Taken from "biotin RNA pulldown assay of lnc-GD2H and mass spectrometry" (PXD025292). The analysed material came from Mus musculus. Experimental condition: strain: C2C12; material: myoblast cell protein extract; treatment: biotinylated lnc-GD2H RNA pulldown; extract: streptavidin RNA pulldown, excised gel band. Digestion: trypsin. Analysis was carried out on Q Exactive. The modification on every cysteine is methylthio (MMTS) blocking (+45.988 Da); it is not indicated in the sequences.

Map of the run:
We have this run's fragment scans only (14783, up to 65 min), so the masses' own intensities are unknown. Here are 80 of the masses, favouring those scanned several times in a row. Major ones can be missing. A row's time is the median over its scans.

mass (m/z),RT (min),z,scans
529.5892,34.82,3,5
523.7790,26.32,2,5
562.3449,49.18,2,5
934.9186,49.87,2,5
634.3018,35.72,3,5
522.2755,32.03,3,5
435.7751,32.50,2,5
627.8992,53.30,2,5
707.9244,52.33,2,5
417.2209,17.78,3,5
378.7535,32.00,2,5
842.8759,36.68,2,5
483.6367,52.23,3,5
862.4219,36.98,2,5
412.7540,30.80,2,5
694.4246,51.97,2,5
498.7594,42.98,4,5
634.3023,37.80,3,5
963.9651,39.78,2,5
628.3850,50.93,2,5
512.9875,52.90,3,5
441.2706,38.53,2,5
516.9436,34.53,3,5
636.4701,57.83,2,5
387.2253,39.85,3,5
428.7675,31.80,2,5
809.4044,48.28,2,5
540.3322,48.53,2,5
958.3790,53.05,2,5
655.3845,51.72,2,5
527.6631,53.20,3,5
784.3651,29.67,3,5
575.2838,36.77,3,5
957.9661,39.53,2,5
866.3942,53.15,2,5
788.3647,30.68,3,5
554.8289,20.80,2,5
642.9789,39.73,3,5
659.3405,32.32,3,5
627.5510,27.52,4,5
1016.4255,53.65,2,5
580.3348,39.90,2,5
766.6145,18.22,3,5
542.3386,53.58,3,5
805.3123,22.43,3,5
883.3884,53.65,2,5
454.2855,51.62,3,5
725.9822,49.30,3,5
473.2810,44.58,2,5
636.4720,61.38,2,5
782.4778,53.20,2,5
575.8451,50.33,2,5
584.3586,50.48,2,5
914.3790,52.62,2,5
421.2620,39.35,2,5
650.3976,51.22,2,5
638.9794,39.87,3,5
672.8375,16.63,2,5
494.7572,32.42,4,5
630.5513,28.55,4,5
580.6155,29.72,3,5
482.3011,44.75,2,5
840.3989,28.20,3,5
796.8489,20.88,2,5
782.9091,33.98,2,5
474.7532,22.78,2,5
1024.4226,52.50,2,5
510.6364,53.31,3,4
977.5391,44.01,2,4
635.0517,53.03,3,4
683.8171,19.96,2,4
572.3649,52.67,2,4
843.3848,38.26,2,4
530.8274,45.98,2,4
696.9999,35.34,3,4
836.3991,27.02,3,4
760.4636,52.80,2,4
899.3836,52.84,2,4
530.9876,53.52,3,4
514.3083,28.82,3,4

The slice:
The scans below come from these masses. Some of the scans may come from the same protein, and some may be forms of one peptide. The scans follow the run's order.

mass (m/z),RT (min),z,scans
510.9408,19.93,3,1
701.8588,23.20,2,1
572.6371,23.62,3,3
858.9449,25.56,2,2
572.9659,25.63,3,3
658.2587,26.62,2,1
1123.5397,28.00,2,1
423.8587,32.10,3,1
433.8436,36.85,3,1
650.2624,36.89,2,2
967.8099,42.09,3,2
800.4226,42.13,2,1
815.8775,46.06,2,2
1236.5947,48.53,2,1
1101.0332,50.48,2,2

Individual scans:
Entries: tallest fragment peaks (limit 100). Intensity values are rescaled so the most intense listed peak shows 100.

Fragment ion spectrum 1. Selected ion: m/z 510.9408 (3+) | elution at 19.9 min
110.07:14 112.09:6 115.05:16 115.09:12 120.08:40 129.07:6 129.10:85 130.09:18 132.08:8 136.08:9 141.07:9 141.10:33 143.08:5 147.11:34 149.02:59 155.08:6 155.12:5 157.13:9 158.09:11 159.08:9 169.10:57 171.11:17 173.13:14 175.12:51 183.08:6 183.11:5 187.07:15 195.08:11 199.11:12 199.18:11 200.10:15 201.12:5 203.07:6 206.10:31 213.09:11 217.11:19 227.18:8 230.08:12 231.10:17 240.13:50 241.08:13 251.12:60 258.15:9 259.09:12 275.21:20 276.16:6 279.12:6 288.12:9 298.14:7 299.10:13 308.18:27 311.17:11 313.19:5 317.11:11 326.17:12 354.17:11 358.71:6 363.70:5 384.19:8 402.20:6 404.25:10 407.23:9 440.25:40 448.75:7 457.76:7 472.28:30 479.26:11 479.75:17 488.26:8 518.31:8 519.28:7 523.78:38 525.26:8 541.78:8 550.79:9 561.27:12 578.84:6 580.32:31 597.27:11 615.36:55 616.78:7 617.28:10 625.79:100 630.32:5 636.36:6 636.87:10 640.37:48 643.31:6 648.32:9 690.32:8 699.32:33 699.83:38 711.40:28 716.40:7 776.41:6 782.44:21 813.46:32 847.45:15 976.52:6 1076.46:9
Shortlist:
#1 EEILAQAKEN[+0.9840]EKK (prob. 0.98)
Peak identities:
y(1)-H2O 129.10
y(9)^2+ 523.78
y(1) 147.11
y(10)^2+ 580.32
y(2) 275.21
y(1)-NH3 130.09
a(2) 231.10
y(8)-NH3^2+ 479.75
y(7) 847.45
b(2)-H2O 241.08
b(2) 259.09
y(8)-H2O^2+ 479.26
b(3)-H2O 354.17
y(3) 404.25
y(11)^2+ 636.87
y(5) 648.32
y(8)^2+ 488.26
y(4) 519.28
y(6) 776.41
y(5)-H2O 630.32

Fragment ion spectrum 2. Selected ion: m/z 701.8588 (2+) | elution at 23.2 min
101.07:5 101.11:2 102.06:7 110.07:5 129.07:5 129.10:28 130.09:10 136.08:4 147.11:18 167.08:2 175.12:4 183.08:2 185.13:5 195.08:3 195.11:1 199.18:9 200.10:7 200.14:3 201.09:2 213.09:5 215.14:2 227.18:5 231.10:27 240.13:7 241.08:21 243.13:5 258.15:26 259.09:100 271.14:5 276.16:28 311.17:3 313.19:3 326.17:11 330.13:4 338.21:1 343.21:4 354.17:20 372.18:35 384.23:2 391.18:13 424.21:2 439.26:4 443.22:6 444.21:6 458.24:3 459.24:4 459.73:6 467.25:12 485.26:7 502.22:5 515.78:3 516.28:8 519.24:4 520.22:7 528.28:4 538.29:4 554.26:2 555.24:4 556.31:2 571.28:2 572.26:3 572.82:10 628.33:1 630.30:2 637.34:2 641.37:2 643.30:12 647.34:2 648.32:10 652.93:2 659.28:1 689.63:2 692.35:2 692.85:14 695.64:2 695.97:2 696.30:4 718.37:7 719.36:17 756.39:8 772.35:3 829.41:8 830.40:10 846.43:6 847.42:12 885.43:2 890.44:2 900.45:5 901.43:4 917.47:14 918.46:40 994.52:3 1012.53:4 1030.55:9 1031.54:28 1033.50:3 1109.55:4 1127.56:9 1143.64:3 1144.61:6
Against scan 1, this peptide measures about 128.10 Da lighter. The peaks in common include scan 1's b(2) and y(1). Moved by the same mass: that scan's y(3) to 276.16 (y(2) here), y(4) to 391.18 (y(3) here), y(5) to 520.22 (y(4) here), y(6) to 648.32 (y(5) here), y(7) to 719.36 (y(6) here).
Shortlist:
#1 EEILAQAKEN[+0.9840]EK (prob. 0.99)
Peak identities:
b(2) 259.09
y(8) 918.46
b(3) 372.18
y(1)-H2O 129.10
y(9) 1031.54
y(2) 276.16
a(2) 231.10
y(2)-H2O 258.15
b(2)-H2O 241.08
b(3)-H2O 354.17
y(1) 147.11
y(6) 719.36
precursor-H2O^2+ 692.85
y(3) 391.18
y(7) 847.42
b(4)-H2O 467.25
y(5) 648.32
y(7)-NH3 830.40
y(1)-NH3 130.09
y(10)^2+ 572.82
int(IL-CO) 199.18
b(10) 1127.56
y(7)-H2O 829.41
y(9)^2+ 516.28
a(1) 102.06
b(4) 485.26
int(AQ) 200.10
y(4) 520.22
int(AKEN[+0.9840]) 444.21
y(8)^2+ 459.73
y(10) 1144.61
int(IL) 227.18
int(EI) 243.13
y(4)-H2O 502.22
imm(Q) 101.07
int(AQA) 271.14
y(8)-H2O 900.45
int(LA) 185.13
b(9) 1012.53
y(8)-NH3 901.43
b(5)-H2O 538.29
b(10)-H2O 1109.55
int(LAQ) 313.19
int(AK) 200.14
b(9)-H2O 994.52
b(5) 556.31
y(5)-H2O 630.30
int(EI-CO) 215.14
y(11)^2+ 637.34
y(7)^2+ 424.21
int(LAQA) 384.23
imm(K) 101.11
y(11)-H2O^2+ 628.33

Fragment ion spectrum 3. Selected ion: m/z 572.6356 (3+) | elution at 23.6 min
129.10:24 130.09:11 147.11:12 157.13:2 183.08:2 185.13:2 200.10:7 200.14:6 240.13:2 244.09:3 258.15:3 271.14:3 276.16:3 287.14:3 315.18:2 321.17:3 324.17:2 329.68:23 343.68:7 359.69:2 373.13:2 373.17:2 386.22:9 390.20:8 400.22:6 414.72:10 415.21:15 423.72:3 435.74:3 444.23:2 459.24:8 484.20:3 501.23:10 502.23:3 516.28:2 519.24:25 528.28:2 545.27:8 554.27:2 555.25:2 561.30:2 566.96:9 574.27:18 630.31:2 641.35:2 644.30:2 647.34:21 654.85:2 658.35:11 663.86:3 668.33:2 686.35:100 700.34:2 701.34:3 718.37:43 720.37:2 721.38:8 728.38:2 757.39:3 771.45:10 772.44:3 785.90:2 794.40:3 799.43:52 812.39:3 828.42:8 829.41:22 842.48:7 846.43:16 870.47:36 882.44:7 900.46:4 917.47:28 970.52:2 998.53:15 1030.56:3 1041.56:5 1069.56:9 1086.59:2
Shortlist:
#1 ASREEILAQAKENEK (prob. 0.99)
Peak identities:
b(6) 686.35
b(7) 799.43
y(6) 718.37
b(8) 870.47
y(8) 917.47
y(4) 519.24
y(1)-H2O 129.10
y(7)-NH3 829.41
y(5) 647.34
y(7) 846.43
b(9) 998.53
y(7)-NH3^2+ 415.21
y(1) 147.11
y(1)-NH3 130.09
a(6) 658.35
y(7)-H2O^2+ 414.72
y(4)-H2O 501.23
b(10) 1069.56
precursor-NH3^3+ 566.96
y(3) 390.20
y(7)-H2O 828.42
y(8)^2+ 459.24
int(AQ) 200.10
a(8) 842.48
b(6)^2+ 343.68
int(AK) 200.14
b(7)^2+ 400.22
b(5)^2+ 287.14
int(SREE) 502.23
y(9) 1030.56
b(12)^2+ 663.86
y(2) 276.16
b(8)^2+ 435.74
int(AQA) 271.14
y(2)-H2O 258.15
y(7)^2+ 423.72
int(EN) 244.09
b(12)-H2O^2+ 654.85
y(5)-NH3 630.31
int(LA-CO) 157.13
b(4) 444.23
y(3)-NH3 373.17
int(LA) 185.13
y(6)^2+ 359.69
b(5)-H2O 555.25
b(6)-H2O 668.33
y(5)^2+ 324.17
b(3) 315.18

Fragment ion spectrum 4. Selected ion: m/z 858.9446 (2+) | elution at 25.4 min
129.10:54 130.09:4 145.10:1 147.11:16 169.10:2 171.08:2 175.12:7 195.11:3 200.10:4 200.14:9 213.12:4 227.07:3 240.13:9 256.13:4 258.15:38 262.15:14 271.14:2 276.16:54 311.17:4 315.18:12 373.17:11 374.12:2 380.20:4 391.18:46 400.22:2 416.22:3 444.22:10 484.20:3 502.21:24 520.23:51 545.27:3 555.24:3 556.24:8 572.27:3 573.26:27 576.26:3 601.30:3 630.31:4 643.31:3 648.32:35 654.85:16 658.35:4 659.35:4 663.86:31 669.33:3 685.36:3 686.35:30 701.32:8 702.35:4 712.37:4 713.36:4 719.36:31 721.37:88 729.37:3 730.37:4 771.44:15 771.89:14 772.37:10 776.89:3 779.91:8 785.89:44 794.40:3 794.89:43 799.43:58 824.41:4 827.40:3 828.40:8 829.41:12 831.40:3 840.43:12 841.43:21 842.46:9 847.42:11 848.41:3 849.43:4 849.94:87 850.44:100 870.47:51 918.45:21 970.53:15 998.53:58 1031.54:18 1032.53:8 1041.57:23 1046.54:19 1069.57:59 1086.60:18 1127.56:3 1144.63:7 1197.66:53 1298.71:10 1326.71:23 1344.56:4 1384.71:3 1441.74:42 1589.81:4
Relative to scan 3, the neutral mass is about 0.99 Da heavier. The peaks in common include scan 3's b(7), b(7)^2+, b(8), b(9), b(10), b(12)^2+, y(1) and y(2). Shifted by that mass: that scan's y(3) to 391.18, y(4) to 520.23, y(5) to 648.32, y(6) to 719.36, y(7) to 847.42.
Shortlist:
#1 ASREEILAQAKEN[+0.9840]EK (prob. 0.99)
Peak identities:
precursor-NH3^2+ 850.44
b(13)^2+ 721.37
precursor-H2O^2+ 849.94
b(10) 1069.57
b(7) 799.43
b(9) 998.53
y(1)-H2O 129.10
y(2) 276.16
b(11) 1197.66
y(4) 520.23
b(8) 870.47
y(3) 391.18
b(14)^2+ 785.89
b(13) 1441.74
y(2)-H2O 258.15
y(5) 648.32
b(12)^2+ 663.86
y(6) 719.36
b(6) 686.35
b(5) 573.26
y(4)-H2O 502.21
a(10) 1041.57
b(12) 1326.71
y(8) 918.45
y(9) 1031.54
y(1) 147.11
b(12)-H2O^2+ 654.85
a(7) 771.44
a(9) 970.53
b(3) 315.18
y(7)-H2O 829.41
y(7) 847.42
y(3)-H2O 373.17
a(12) 1298.71
b(4) 444.22
int(AK) 200.14
y(13)^2+ 779.91
b(5)-NH3 556.24
y(10) 1144.63
y(5)-H2O 630.31
y(1)-NH3 130.09
b(13)-H2O^2+ 712.37
a(6) 658.35
int(AQ) 200.10
b(14)-H2O^2+ 776.89
a(5) 545.27
b(6)-NH3 669.33
y(12)-H2O 1384.71
b(7)^2+ 400.22
int(EN[+0.9840]E) 374.12
int(AQA) 271.14

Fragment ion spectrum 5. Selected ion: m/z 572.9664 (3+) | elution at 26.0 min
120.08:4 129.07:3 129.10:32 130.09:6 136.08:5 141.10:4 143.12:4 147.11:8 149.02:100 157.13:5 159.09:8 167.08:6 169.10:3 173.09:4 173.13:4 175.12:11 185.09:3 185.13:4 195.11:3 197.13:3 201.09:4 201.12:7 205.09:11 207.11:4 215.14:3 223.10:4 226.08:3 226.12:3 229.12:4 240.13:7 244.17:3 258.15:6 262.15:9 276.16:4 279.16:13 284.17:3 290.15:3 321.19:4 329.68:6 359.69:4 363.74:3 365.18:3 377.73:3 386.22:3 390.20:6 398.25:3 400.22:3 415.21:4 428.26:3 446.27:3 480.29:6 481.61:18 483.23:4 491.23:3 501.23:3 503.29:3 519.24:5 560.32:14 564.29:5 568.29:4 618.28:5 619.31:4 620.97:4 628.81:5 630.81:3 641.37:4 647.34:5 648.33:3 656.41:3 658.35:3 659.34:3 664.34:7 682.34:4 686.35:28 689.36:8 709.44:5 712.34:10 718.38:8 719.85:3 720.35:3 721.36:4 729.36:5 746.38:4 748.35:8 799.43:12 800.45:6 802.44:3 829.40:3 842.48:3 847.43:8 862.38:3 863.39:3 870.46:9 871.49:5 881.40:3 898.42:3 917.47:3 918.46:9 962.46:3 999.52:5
The same neutral mass as scan 4, in a different charge state. A modification may sit on another residue here, which would move the fragments between the two sites. The peaks in common include that scan's b(7), b(7)^2+, b(8), b(13)^2+, y(1), y(2), y(7) and y(8).
Shortlist:
#1 ASREEILAQ[+0.9840]AKENEK (prob. 0.99)
Peak identities:
y(1)-H2O 129.10
b(6) 686.35
b(7) 799.43
y(8) 918.46
b(8) 870.46
y(7) 847.43
y(1) 147.11
y(6) 718.38
b(12)^2+ 664.34
y(1)-NH3 130.09
y(3) 390.20
y(2)-H2O 258.15
b(9) 999.52
y(11)-NH3^2+ 628.81
y(10)-NH3^2+ 564.29
y(5) 647.34
y(4) 519.24
y(7)-H2O^2+ 415.21
y(6)^2+ 359.69
b(13)^2+ 721.36
y(2) 276.16
y(7)-H2O 829.40
b(7)^2+ 400.22
y(4)-H2O 501.23
a(8) 842.48

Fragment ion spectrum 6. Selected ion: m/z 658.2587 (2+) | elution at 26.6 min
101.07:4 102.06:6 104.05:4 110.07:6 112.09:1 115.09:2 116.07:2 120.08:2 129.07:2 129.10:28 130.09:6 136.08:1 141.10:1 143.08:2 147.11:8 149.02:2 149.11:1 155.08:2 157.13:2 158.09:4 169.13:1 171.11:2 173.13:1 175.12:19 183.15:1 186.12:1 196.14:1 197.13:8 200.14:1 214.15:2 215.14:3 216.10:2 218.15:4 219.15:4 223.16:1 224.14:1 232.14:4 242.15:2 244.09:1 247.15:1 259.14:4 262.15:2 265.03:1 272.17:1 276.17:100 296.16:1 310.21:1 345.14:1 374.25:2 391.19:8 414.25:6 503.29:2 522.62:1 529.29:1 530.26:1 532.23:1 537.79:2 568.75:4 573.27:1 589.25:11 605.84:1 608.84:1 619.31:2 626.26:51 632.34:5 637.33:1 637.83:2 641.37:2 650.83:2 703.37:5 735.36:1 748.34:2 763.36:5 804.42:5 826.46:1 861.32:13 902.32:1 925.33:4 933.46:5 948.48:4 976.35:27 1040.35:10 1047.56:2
Shortlist:
#1 DCM[+15.9949]RELDDTR (prob. 0.99)
Peak identities:
y(2) 276.17
precursor-CH4SO^2+ 626.26
b(8)-CH4SO 976.35
y(1) 175.12
b(7)-CH4SO 861.32
b(8) 1040.35
y(3) 391.19
imm(E) 102.06
y(2)-NH3 259.14
b(7) 925.33
imm(M) 104.05
y(1)-NH3 158.09
y(6) 748.34
y(5) 619.31
b(2) 265.03
imm(R-NH3) 112.09

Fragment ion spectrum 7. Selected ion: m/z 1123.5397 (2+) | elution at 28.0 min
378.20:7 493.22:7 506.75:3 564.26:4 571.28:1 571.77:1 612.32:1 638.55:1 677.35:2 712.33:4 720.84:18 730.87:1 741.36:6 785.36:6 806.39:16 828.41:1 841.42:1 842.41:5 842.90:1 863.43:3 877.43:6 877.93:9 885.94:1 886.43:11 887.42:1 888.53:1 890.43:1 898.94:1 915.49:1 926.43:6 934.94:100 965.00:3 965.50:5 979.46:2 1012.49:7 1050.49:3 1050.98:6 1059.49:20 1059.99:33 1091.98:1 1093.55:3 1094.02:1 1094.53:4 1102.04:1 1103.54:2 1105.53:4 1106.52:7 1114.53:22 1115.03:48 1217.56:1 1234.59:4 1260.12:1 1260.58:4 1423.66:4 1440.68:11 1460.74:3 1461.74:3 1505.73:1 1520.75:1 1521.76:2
Shortlist:
#1 RQAQQERDELADEIAN[+0.9840]SSGK (prob. 0.99)
Peak identities:
b(16)^2+ 934.94
precursor-NH3^2+ 1115.03
precursor-H2O^2+ 1114.53
b(12)^2+ 720.84
y(8) 806.39
b(12) 1440.68
b(15)^2+ iso1 877.93
b(8) 1012.49
y(5) 493.22
y(4) 378.20
b(15)^2+ 877.43
b(16)-NH3^2+ 926.43
b(6) 741.36
b(13)^2+ 785.36
b(12)-NH3 1423.66
y(12) 1234.59
y(6) 564.26
y(11) 1105.53
b(12)-NH3^2+ 712.33
b(19)^2+ 1050.49
y(7) 677.35
y(12)-NH3 1217.56
b(5) 612.32

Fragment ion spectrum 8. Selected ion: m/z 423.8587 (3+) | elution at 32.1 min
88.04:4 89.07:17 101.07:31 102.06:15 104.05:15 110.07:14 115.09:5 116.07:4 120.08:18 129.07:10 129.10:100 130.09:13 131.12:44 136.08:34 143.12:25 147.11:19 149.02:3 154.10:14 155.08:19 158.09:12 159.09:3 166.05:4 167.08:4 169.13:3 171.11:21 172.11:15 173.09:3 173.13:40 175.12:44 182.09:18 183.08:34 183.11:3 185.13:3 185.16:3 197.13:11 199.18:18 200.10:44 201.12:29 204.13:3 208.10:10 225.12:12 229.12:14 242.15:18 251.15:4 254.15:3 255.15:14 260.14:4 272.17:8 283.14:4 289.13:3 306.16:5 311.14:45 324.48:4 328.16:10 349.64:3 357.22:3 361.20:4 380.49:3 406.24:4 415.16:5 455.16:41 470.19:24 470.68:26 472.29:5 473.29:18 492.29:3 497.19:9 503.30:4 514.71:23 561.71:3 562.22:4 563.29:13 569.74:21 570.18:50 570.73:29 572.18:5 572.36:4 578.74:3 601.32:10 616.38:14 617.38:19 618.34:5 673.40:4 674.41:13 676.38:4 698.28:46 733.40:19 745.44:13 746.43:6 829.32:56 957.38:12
Shortlist:
#1 LQAQMKDCMR (prob. 0.99)
Peak identities:
y(6) 829.32
y(4) 570.18
y(5) 698.28
y(1) 175.12
y(3) 455.16
imm(Q) 101.07
y(7)-NH3^2+ 470.68
y(7)-H2O^2+ 470.19
y(8)^2+ 514.71
y(9)-H2O^2+ 569.74
b(2) 242.15
imm(M) 104.05
b(2)-NH3 225.12
y(1)-NH3 158.09
y(7) 957.38
int(QAQ) 328.16
y(2) 306.16
y(6)^2+ 415.16
imm(D) 88.04
y(2)-NH3 289.13
y(9)^2+ 578.74
y(5)^2+ 349.64

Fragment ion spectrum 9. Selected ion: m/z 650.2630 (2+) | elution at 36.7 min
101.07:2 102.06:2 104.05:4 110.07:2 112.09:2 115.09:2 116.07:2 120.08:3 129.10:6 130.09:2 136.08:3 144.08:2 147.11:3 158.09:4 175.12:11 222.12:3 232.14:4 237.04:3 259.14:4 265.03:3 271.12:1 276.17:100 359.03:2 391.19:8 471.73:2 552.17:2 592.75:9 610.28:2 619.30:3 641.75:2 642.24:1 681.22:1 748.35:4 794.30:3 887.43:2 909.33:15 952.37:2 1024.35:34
Compared with scan 6, the neutral mass is about 15.99 Da lighter. Recurring here: scan 6's b(2), y(1), y(2), y(3), y(5) and y(6). Moved by the same mass: that scan's b(7) to 909.33, b(8) to 1024.35.
Shortlist:
#1 DCMRELDDTR (prob. 0.99)
Peak identities:
y(2) 276.17
b(8) 1024.35
b(7) 909.33
y(1) 175.12
y(9)^2+ 592.75
y(3) 391.19
y(1)-NH3 158.09
y(2)-NH3 259.14
y(6) 748.35
imm(M) 104.05
a(2) 237.04
b(6) 794.30
b(2) 265.03
y(5) 619.30
b(4) 552.17
imm(R-NH3) 112.09
precursor-NH3^2+ 641.75
imm(E) 102.06
y(7)-NH3 887.43
b(5) 681.22

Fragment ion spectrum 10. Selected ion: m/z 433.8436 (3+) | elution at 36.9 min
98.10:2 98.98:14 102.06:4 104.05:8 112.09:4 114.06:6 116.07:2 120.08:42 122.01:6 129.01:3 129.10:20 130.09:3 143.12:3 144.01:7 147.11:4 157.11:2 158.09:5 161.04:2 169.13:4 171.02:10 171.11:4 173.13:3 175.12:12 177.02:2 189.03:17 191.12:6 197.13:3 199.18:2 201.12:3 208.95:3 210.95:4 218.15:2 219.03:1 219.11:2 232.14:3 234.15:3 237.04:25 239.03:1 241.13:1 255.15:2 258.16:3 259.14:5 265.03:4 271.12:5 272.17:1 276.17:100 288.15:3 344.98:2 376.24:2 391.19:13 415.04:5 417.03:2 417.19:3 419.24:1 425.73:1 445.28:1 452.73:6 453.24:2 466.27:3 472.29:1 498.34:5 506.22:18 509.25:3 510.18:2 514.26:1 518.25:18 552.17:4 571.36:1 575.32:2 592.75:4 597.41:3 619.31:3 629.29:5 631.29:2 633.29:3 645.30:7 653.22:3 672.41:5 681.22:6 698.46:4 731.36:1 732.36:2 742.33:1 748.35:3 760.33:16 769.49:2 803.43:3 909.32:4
The same neutral mass as scan 9, in a different charge state and at about the same time. Shared peaks include scan 9's b(5), b(7), y(1), y(2), y(3), y(5), y(6) and y(9)^2+.
Shortlist:
#1 DCMRELDDTR (prob. 0.99)
Peak identities:
y(2) 276.17
a(2) 237.04
y(4) 506.22
y(8)^2+ 518.25
y(3) 391.19
y(1) 175.12
imm(M) 104.05
y(7)^2+ 452.73
b(5) 681.22
y(2)-NH3 259.14
y(1)-NH3 158.09
y(9)^2+ 592.75
b(7) 909.32
imm(E) 102.06
b(4) 552.17
imm(R-NH3) 112.09
b(2) 265.03
a(5) 653.22
int(MRE) 417.19
y(8)-H2O^2+ 509.25
int(MR) 288.15
y(5) 619.31
y(2)-H2O 258.16
y(6) 748.35
y(1)-H2O 157.11
int(RELD) 514.26

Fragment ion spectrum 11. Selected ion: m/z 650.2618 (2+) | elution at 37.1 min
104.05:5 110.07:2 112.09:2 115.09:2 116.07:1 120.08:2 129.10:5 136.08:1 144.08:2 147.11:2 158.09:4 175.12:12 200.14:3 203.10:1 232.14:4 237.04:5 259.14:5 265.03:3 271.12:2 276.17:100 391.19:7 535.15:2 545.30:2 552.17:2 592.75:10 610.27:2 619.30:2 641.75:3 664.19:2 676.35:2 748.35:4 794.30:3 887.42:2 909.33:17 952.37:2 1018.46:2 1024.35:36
The same neutral mass as scan 10, at another charge and at about the same time. The peaks in common include that scan's b(4), b(7), y(1), y(2), y(3), y(5), y(6) and y(9)^2+.
Shortlist:
#1 DCMRELDDTR (prob. 0.99)
Peak identities:
y(2) 276.17
b(8) 1024.35
b(7) 909.33
y(1) 175.12
y(9)^2+ 592.75
y(3) 391.19
y(2)-NH3 259.14
imm(M) 104.05
a(2) 237.04
y(6) 748.35
y(1)-NH3 158.09
b(6) 794.30
b(2) 265.03
precursor-NH3^2+ 641.75
b(4) 552.17
imm(R-NH3) 112.09
y(5) 619.30
y(7)-NH3 887.42
b(5)-NH3 664.19
y(8)-NH3 1018.46
b(4)-NH3 535.15

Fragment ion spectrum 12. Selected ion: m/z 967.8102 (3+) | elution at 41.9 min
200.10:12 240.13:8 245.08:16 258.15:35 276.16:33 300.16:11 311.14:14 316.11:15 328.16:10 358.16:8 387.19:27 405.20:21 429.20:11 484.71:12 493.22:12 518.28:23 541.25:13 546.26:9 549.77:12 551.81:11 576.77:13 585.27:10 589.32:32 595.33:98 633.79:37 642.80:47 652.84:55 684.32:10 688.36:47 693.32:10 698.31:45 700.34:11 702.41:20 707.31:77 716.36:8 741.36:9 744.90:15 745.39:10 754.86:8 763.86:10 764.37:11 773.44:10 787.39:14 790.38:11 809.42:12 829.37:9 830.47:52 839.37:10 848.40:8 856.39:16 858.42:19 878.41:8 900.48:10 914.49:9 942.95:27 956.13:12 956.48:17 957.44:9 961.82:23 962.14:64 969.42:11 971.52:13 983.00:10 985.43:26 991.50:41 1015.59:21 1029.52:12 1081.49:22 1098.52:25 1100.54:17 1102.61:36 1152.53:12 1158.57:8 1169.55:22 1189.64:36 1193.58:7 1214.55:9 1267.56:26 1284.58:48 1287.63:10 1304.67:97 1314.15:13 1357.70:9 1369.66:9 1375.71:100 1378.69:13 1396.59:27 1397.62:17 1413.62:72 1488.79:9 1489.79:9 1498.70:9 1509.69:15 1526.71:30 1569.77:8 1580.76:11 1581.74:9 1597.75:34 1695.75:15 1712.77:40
Shortlist:
#1 QAQQERDELADEIAN[+0.9840]SSGKGALALEEK (prob. 0.99)
Peak identities:
y(14) 1375.71
y(12)^2+ 595.33
y(13) 1304.67
b(12)^2+ 707.31
b(12) 1413.62
precursor-NH3^3+ 962.14
y(13)^2+ 652.84
y(8) 830.47
b(11) 1284.58
b(11)^2+ 642.80
y(14)^2+ 688.36
b(12)-H2O^2+ 698.31
b(15) 1712.77
b(11)-H2O^2+ 633.79
y(12) 1189.64
y(11) 1102.61
y(2)-H2O 258.15
b(14) 1597.75
y(2) 276.16
y(5) 589.32
b(13) 1526.71
b(12)-NH3 1396.59
y(3)-H2O 387.19
b(8) 985.43
b(11)-NH3 1267.56
b(9) 1098.52
precursor-H2O^3+ 961.82
y(4) 518.28
b(9)-NH3 1081.49
b(10) 1169.55
y(3) 405.20
y(10) 1015.59
y(6) 702.41
y(17)-NH3^2+ 858.42
int(DE) 245.08
b(7) 856.39
int(ADE) 316.11
y(15)^2+ 744.90
b(13)-NH3 1509.69
b(15)-NH3 1695.75
b(3)-NH3 311.14
b(9)-NH3^2+ 541.25
b(10)-NH3^2+ 576.77
b(9)^2+ 549.77
b(10)-NH3 1152.53
b(2) 200.10
y(16)^2+ 809.42
b(8)^2+ 493.22
b(8)-NH3^2+ 484.71
int(LAD) 300.16
b(13)^2+ iso1 764.37
y(11)^2+ 551.81
b(14)-H2O^2+ 790.38
int(DELA) 429.20
b(3) 328.16
y(24)^2+ 1287.63
b(7)-NH3 839.37
b(13)^2+ 763.86
y(7) 773.44
a(8) 957.44
y(15) iso1 1489.79
b(6) 741.36
b(26)-NH3^2+ 1369.66
y(14)-H2O 1357.70
y(15) 1488.79
int(DEL) 358.16
b(13)-H2O^2+ 754.86

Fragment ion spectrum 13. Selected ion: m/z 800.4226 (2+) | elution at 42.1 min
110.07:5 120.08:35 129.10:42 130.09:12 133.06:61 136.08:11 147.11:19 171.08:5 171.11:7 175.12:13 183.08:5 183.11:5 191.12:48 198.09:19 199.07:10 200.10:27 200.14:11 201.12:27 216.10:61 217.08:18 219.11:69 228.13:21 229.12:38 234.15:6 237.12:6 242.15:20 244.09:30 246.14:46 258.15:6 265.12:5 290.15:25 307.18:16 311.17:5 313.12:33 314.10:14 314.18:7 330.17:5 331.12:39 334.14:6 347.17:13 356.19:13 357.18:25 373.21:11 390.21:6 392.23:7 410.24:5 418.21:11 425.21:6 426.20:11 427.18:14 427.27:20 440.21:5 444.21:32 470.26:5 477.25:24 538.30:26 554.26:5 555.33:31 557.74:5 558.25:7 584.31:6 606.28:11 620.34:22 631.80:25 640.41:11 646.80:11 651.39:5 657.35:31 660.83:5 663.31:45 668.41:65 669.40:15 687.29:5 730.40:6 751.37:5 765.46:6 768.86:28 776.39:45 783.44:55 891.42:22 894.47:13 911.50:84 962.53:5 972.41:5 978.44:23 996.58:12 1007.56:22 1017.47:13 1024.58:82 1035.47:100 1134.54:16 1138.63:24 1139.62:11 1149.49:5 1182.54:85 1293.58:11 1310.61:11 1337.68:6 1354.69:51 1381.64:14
Shortlist:
#1 KANLQIDQINTDLN (prob. 0.99)
Peak identities:
b(8) 911.50
b(9) 1024.58
b(6) 668.41
y(1) 133.06
b(7) 783.44
b(12) 1354.69
y(2) 246.14
int(NTD) 331.12
y(2)-NH3 229.12
int(NTD-H2O) 313.12
y(4)-H2O 444.21
b(5) 555.33
b(5)-NH3 538.30
int(QID) 357.18
b(10) 1138.63
b(11)^2+ 620.34
b(9)-NH3 1007.56
y(2)-H2O 228.13
int(NLQ) 356.19
b(8)-NH3 894.47
a(9) 996.58
a(6) 640.41
b(2) 200.14
b(7)^2+ 392.23
b(3) 314.18
y(5)-H2O 558.25
b(12)-NH3 1337.68
b(4)-NH3 410.24
b(6)-NH3 651.39
int(TDL) 330.17
int(LQID) 470.26
b(2)-NH3 183.11

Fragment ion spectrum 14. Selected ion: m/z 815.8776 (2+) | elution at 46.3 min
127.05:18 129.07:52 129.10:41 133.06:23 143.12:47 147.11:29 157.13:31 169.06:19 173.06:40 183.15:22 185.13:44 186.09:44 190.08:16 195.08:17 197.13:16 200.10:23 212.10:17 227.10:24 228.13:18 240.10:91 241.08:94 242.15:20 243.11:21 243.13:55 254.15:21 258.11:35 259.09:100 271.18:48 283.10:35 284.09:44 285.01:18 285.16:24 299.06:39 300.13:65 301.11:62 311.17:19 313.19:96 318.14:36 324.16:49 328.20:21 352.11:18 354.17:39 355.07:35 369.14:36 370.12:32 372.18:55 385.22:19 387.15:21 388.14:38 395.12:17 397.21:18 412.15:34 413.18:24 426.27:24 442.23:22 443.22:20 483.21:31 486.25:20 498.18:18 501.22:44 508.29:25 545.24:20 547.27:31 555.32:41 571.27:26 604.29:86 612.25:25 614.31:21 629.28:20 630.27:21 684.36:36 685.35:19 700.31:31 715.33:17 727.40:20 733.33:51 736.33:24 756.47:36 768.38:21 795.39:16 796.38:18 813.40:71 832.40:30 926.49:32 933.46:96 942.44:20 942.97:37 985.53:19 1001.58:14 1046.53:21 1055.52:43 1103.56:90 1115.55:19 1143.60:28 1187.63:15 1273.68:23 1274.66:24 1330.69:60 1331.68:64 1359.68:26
Shortlist:
#1 IAQLEEELEEEQGN (prob. 0.99)
Peak identities:
b(3) 313.19
b(7) 813.40
y(3)-H2O 300.13
y(3)-NH3 301.11
b(2) 185.13
b(9) 1055.52
b(5) 555.32
y(2)-NH3 173.06
y(3) 318.14
b(6) 684.36
b(8) 926.49
a(2) 157.13
b(4) 426.27
y(1) 133.06
b(7)-NH3 796.38
y(2) 190.08
b(7)-H2O 795.39

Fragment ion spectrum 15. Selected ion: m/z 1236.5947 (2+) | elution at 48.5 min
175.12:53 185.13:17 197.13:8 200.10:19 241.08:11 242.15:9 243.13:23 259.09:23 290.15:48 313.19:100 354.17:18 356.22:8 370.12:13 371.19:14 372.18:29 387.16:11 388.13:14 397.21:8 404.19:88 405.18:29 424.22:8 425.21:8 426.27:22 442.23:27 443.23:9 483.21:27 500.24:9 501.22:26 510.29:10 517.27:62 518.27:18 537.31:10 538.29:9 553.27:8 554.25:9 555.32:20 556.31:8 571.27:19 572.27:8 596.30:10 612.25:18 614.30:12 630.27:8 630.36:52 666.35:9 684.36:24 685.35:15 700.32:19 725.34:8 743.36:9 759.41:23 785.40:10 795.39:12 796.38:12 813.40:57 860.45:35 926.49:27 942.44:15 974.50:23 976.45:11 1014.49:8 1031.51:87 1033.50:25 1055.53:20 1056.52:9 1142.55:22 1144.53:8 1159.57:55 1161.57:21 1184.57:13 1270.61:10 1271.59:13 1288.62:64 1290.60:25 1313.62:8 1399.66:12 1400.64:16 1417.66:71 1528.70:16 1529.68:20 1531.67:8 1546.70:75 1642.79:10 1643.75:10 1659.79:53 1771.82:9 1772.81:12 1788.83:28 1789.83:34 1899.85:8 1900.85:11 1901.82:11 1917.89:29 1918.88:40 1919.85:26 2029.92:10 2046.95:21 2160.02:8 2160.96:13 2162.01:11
Compared with scan 14, the neutral mass is about 841.43 Da heavier. Shared peaks include that scan's b(2), b(3), b(4), b(5), b(6), b(7), b(8) and b(9). Moved by the same mass: scan 14's y(1) to 974.50 (y(8) here), y(2) to 1031.51 (y(9) here), y(3) to 1159.57 (y(10) here).
Shortlist:
#1 IAQLEEELEEEQGNTELINDR (prob. 0.99)
Peak identities:
b(3) 313.19
y(3) 404.19
y(9) 1031.51
y(13) 1546.70
y(12) 1417.66
y(11) 1288.62
y(4) 517.27
b(7) 813.40
y(10) 1159.57
y(14) 1659.79
y(1) 175.12
y(5) 630.36
y(2) 290.15
y(16) iso1 1918.88
y(7) 860.45
y(15) iso1 1789.83
int(LEE) 372.18
y(16) 1917.89
y(15) 1788.83
b(8) 926.49
int(AQLE) 442.23
int(LEEE) 501.22
b(6) 684.36
y(6) 759.41
y(8) 974.50
int(EE) 259.09
int(LE) 243.13
y(10)-NH3 1142.55
b(4) 426.27
b(5) 555.32
b(9) 1055.53
y(13)-NH3 1529.68
int(AQ) 200.10
int(LEE-H2O) 354.17
b(2) 185.13
y(13)-H2O 1528.70
y(12)-NH3 1400.64
int(QLE) 371.19
int(EEE) 388.13
int(EEE-H2O) 370.12
b(10) 1184.57
y(11)-NH3 1271.59
b(7)-H2O 795.39
b(7)-NH3 796.38
y(12)-H2O 1399.66
y(3)-NH3 387.16
y(16)-NH3 1900.85
int(EE-H2O) 241.08
b(5)-H2O 537.31
y(11)-H2O 1270.61
int(QLEE) 500.24
int(QL) 242.15
b(6)-H2O 666.35
b(5)-NH3 538.29
int(ELI) 356.22
y(9)-NH3 1014.49
y(16)-H2O 1899.85
y(19)^2+ 1144.53
b(11) 1313.62

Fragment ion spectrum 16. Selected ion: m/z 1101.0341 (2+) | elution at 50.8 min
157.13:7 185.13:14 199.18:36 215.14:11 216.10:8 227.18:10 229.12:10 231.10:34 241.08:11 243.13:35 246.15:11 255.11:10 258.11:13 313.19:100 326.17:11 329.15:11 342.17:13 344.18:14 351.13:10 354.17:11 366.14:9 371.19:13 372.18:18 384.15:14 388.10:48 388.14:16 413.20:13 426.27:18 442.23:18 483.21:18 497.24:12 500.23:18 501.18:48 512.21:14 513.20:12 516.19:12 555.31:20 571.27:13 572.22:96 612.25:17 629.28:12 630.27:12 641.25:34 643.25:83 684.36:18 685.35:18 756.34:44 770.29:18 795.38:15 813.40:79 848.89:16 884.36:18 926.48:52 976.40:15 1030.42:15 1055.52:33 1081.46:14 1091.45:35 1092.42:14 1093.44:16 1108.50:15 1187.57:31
Relative to scan 15, the neutral mass is about 271.12 Da lighter. The peaks in common include scan 15's b(2), b(3), b(4), b(5), b(6), b(7), b(8) and b(9). Shifted by that mass: scan 15's y(4) to 246.15 (y(2) here).
Shortlist:
#1 IAQLEEELEEEQGNTELIN (prob. 0.99)
Peak identities:
b(3) 313.19
b(7) 813.40
b(8) 926.48
b(9) 1055.52
b(5) 555.31
int(LEE) 372.18
y(6)-H2O 685.35
b(4) 426.27
b(6) 684.36
int(AQLE) 442.23
int(QLEE) 500.23
int(TEL) 344.18
b(2) 185.13
int(QLE) 371.19
int(EEEQ) 516.19
int(LEE-H2O) 354.17
int(TEL-H2O) 326.17
y(2) 246.15
y(2)-NH3 229.12
a(2) 157.13

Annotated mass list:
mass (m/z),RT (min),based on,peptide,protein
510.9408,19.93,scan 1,EEILAQAKEN[+0.9840]EKK,Myh9
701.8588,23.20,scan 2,EEILAQAKEN[+0.9840]EK,Myh9
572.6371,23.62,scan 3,ASREEILAQAKENEK,Myh9
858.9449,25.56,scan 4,ASREEILAQAKEN[+0.9840]EK,Myh9
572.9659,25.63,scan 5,ASREEILAQ[+0.9840]AKENEK,Myh9
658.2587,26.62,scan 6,DCM[+15.9949]RELDDTR,Myh9
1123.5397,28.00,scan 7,RQAQQERDELADEIAN[+0.9840]SSGK,Myh9
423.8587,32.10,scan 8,LQAQMKDCMR,Myh9
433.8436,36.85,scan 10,DCMRELDDTR,Myh9
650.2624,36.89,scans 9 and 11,DCMRELDDTR,Myh9
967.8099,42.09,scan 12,QAQQERDELADEIAN[+0.9840]SSGKGALALEEK,Myh9
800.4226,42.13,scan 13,KANLQIDQINTDLN,Myh9
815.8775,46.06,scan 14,IAQLEEELEEEQGN,Myh9 (or a close relative)
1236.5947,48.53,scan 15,IAQLEEELEEEQGNTELINDR,Myh9
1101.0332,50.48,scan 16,IAQLEEELEEEQGNTELIN,Myh9

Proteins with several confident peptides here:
- Scans 1, 2, 3, 4, 5, 6, 7, 8, 9, 10, 11, 12, 13, 14, 15 and 16: 11 peptides of Myosin-9 (Myh9, Q8VDD5). These scans cover residues 1643-1674, 1697-1724, 1731-1751 and 1754-1767 of its 1960 residues. 1 of the peptides could also come from a close relative.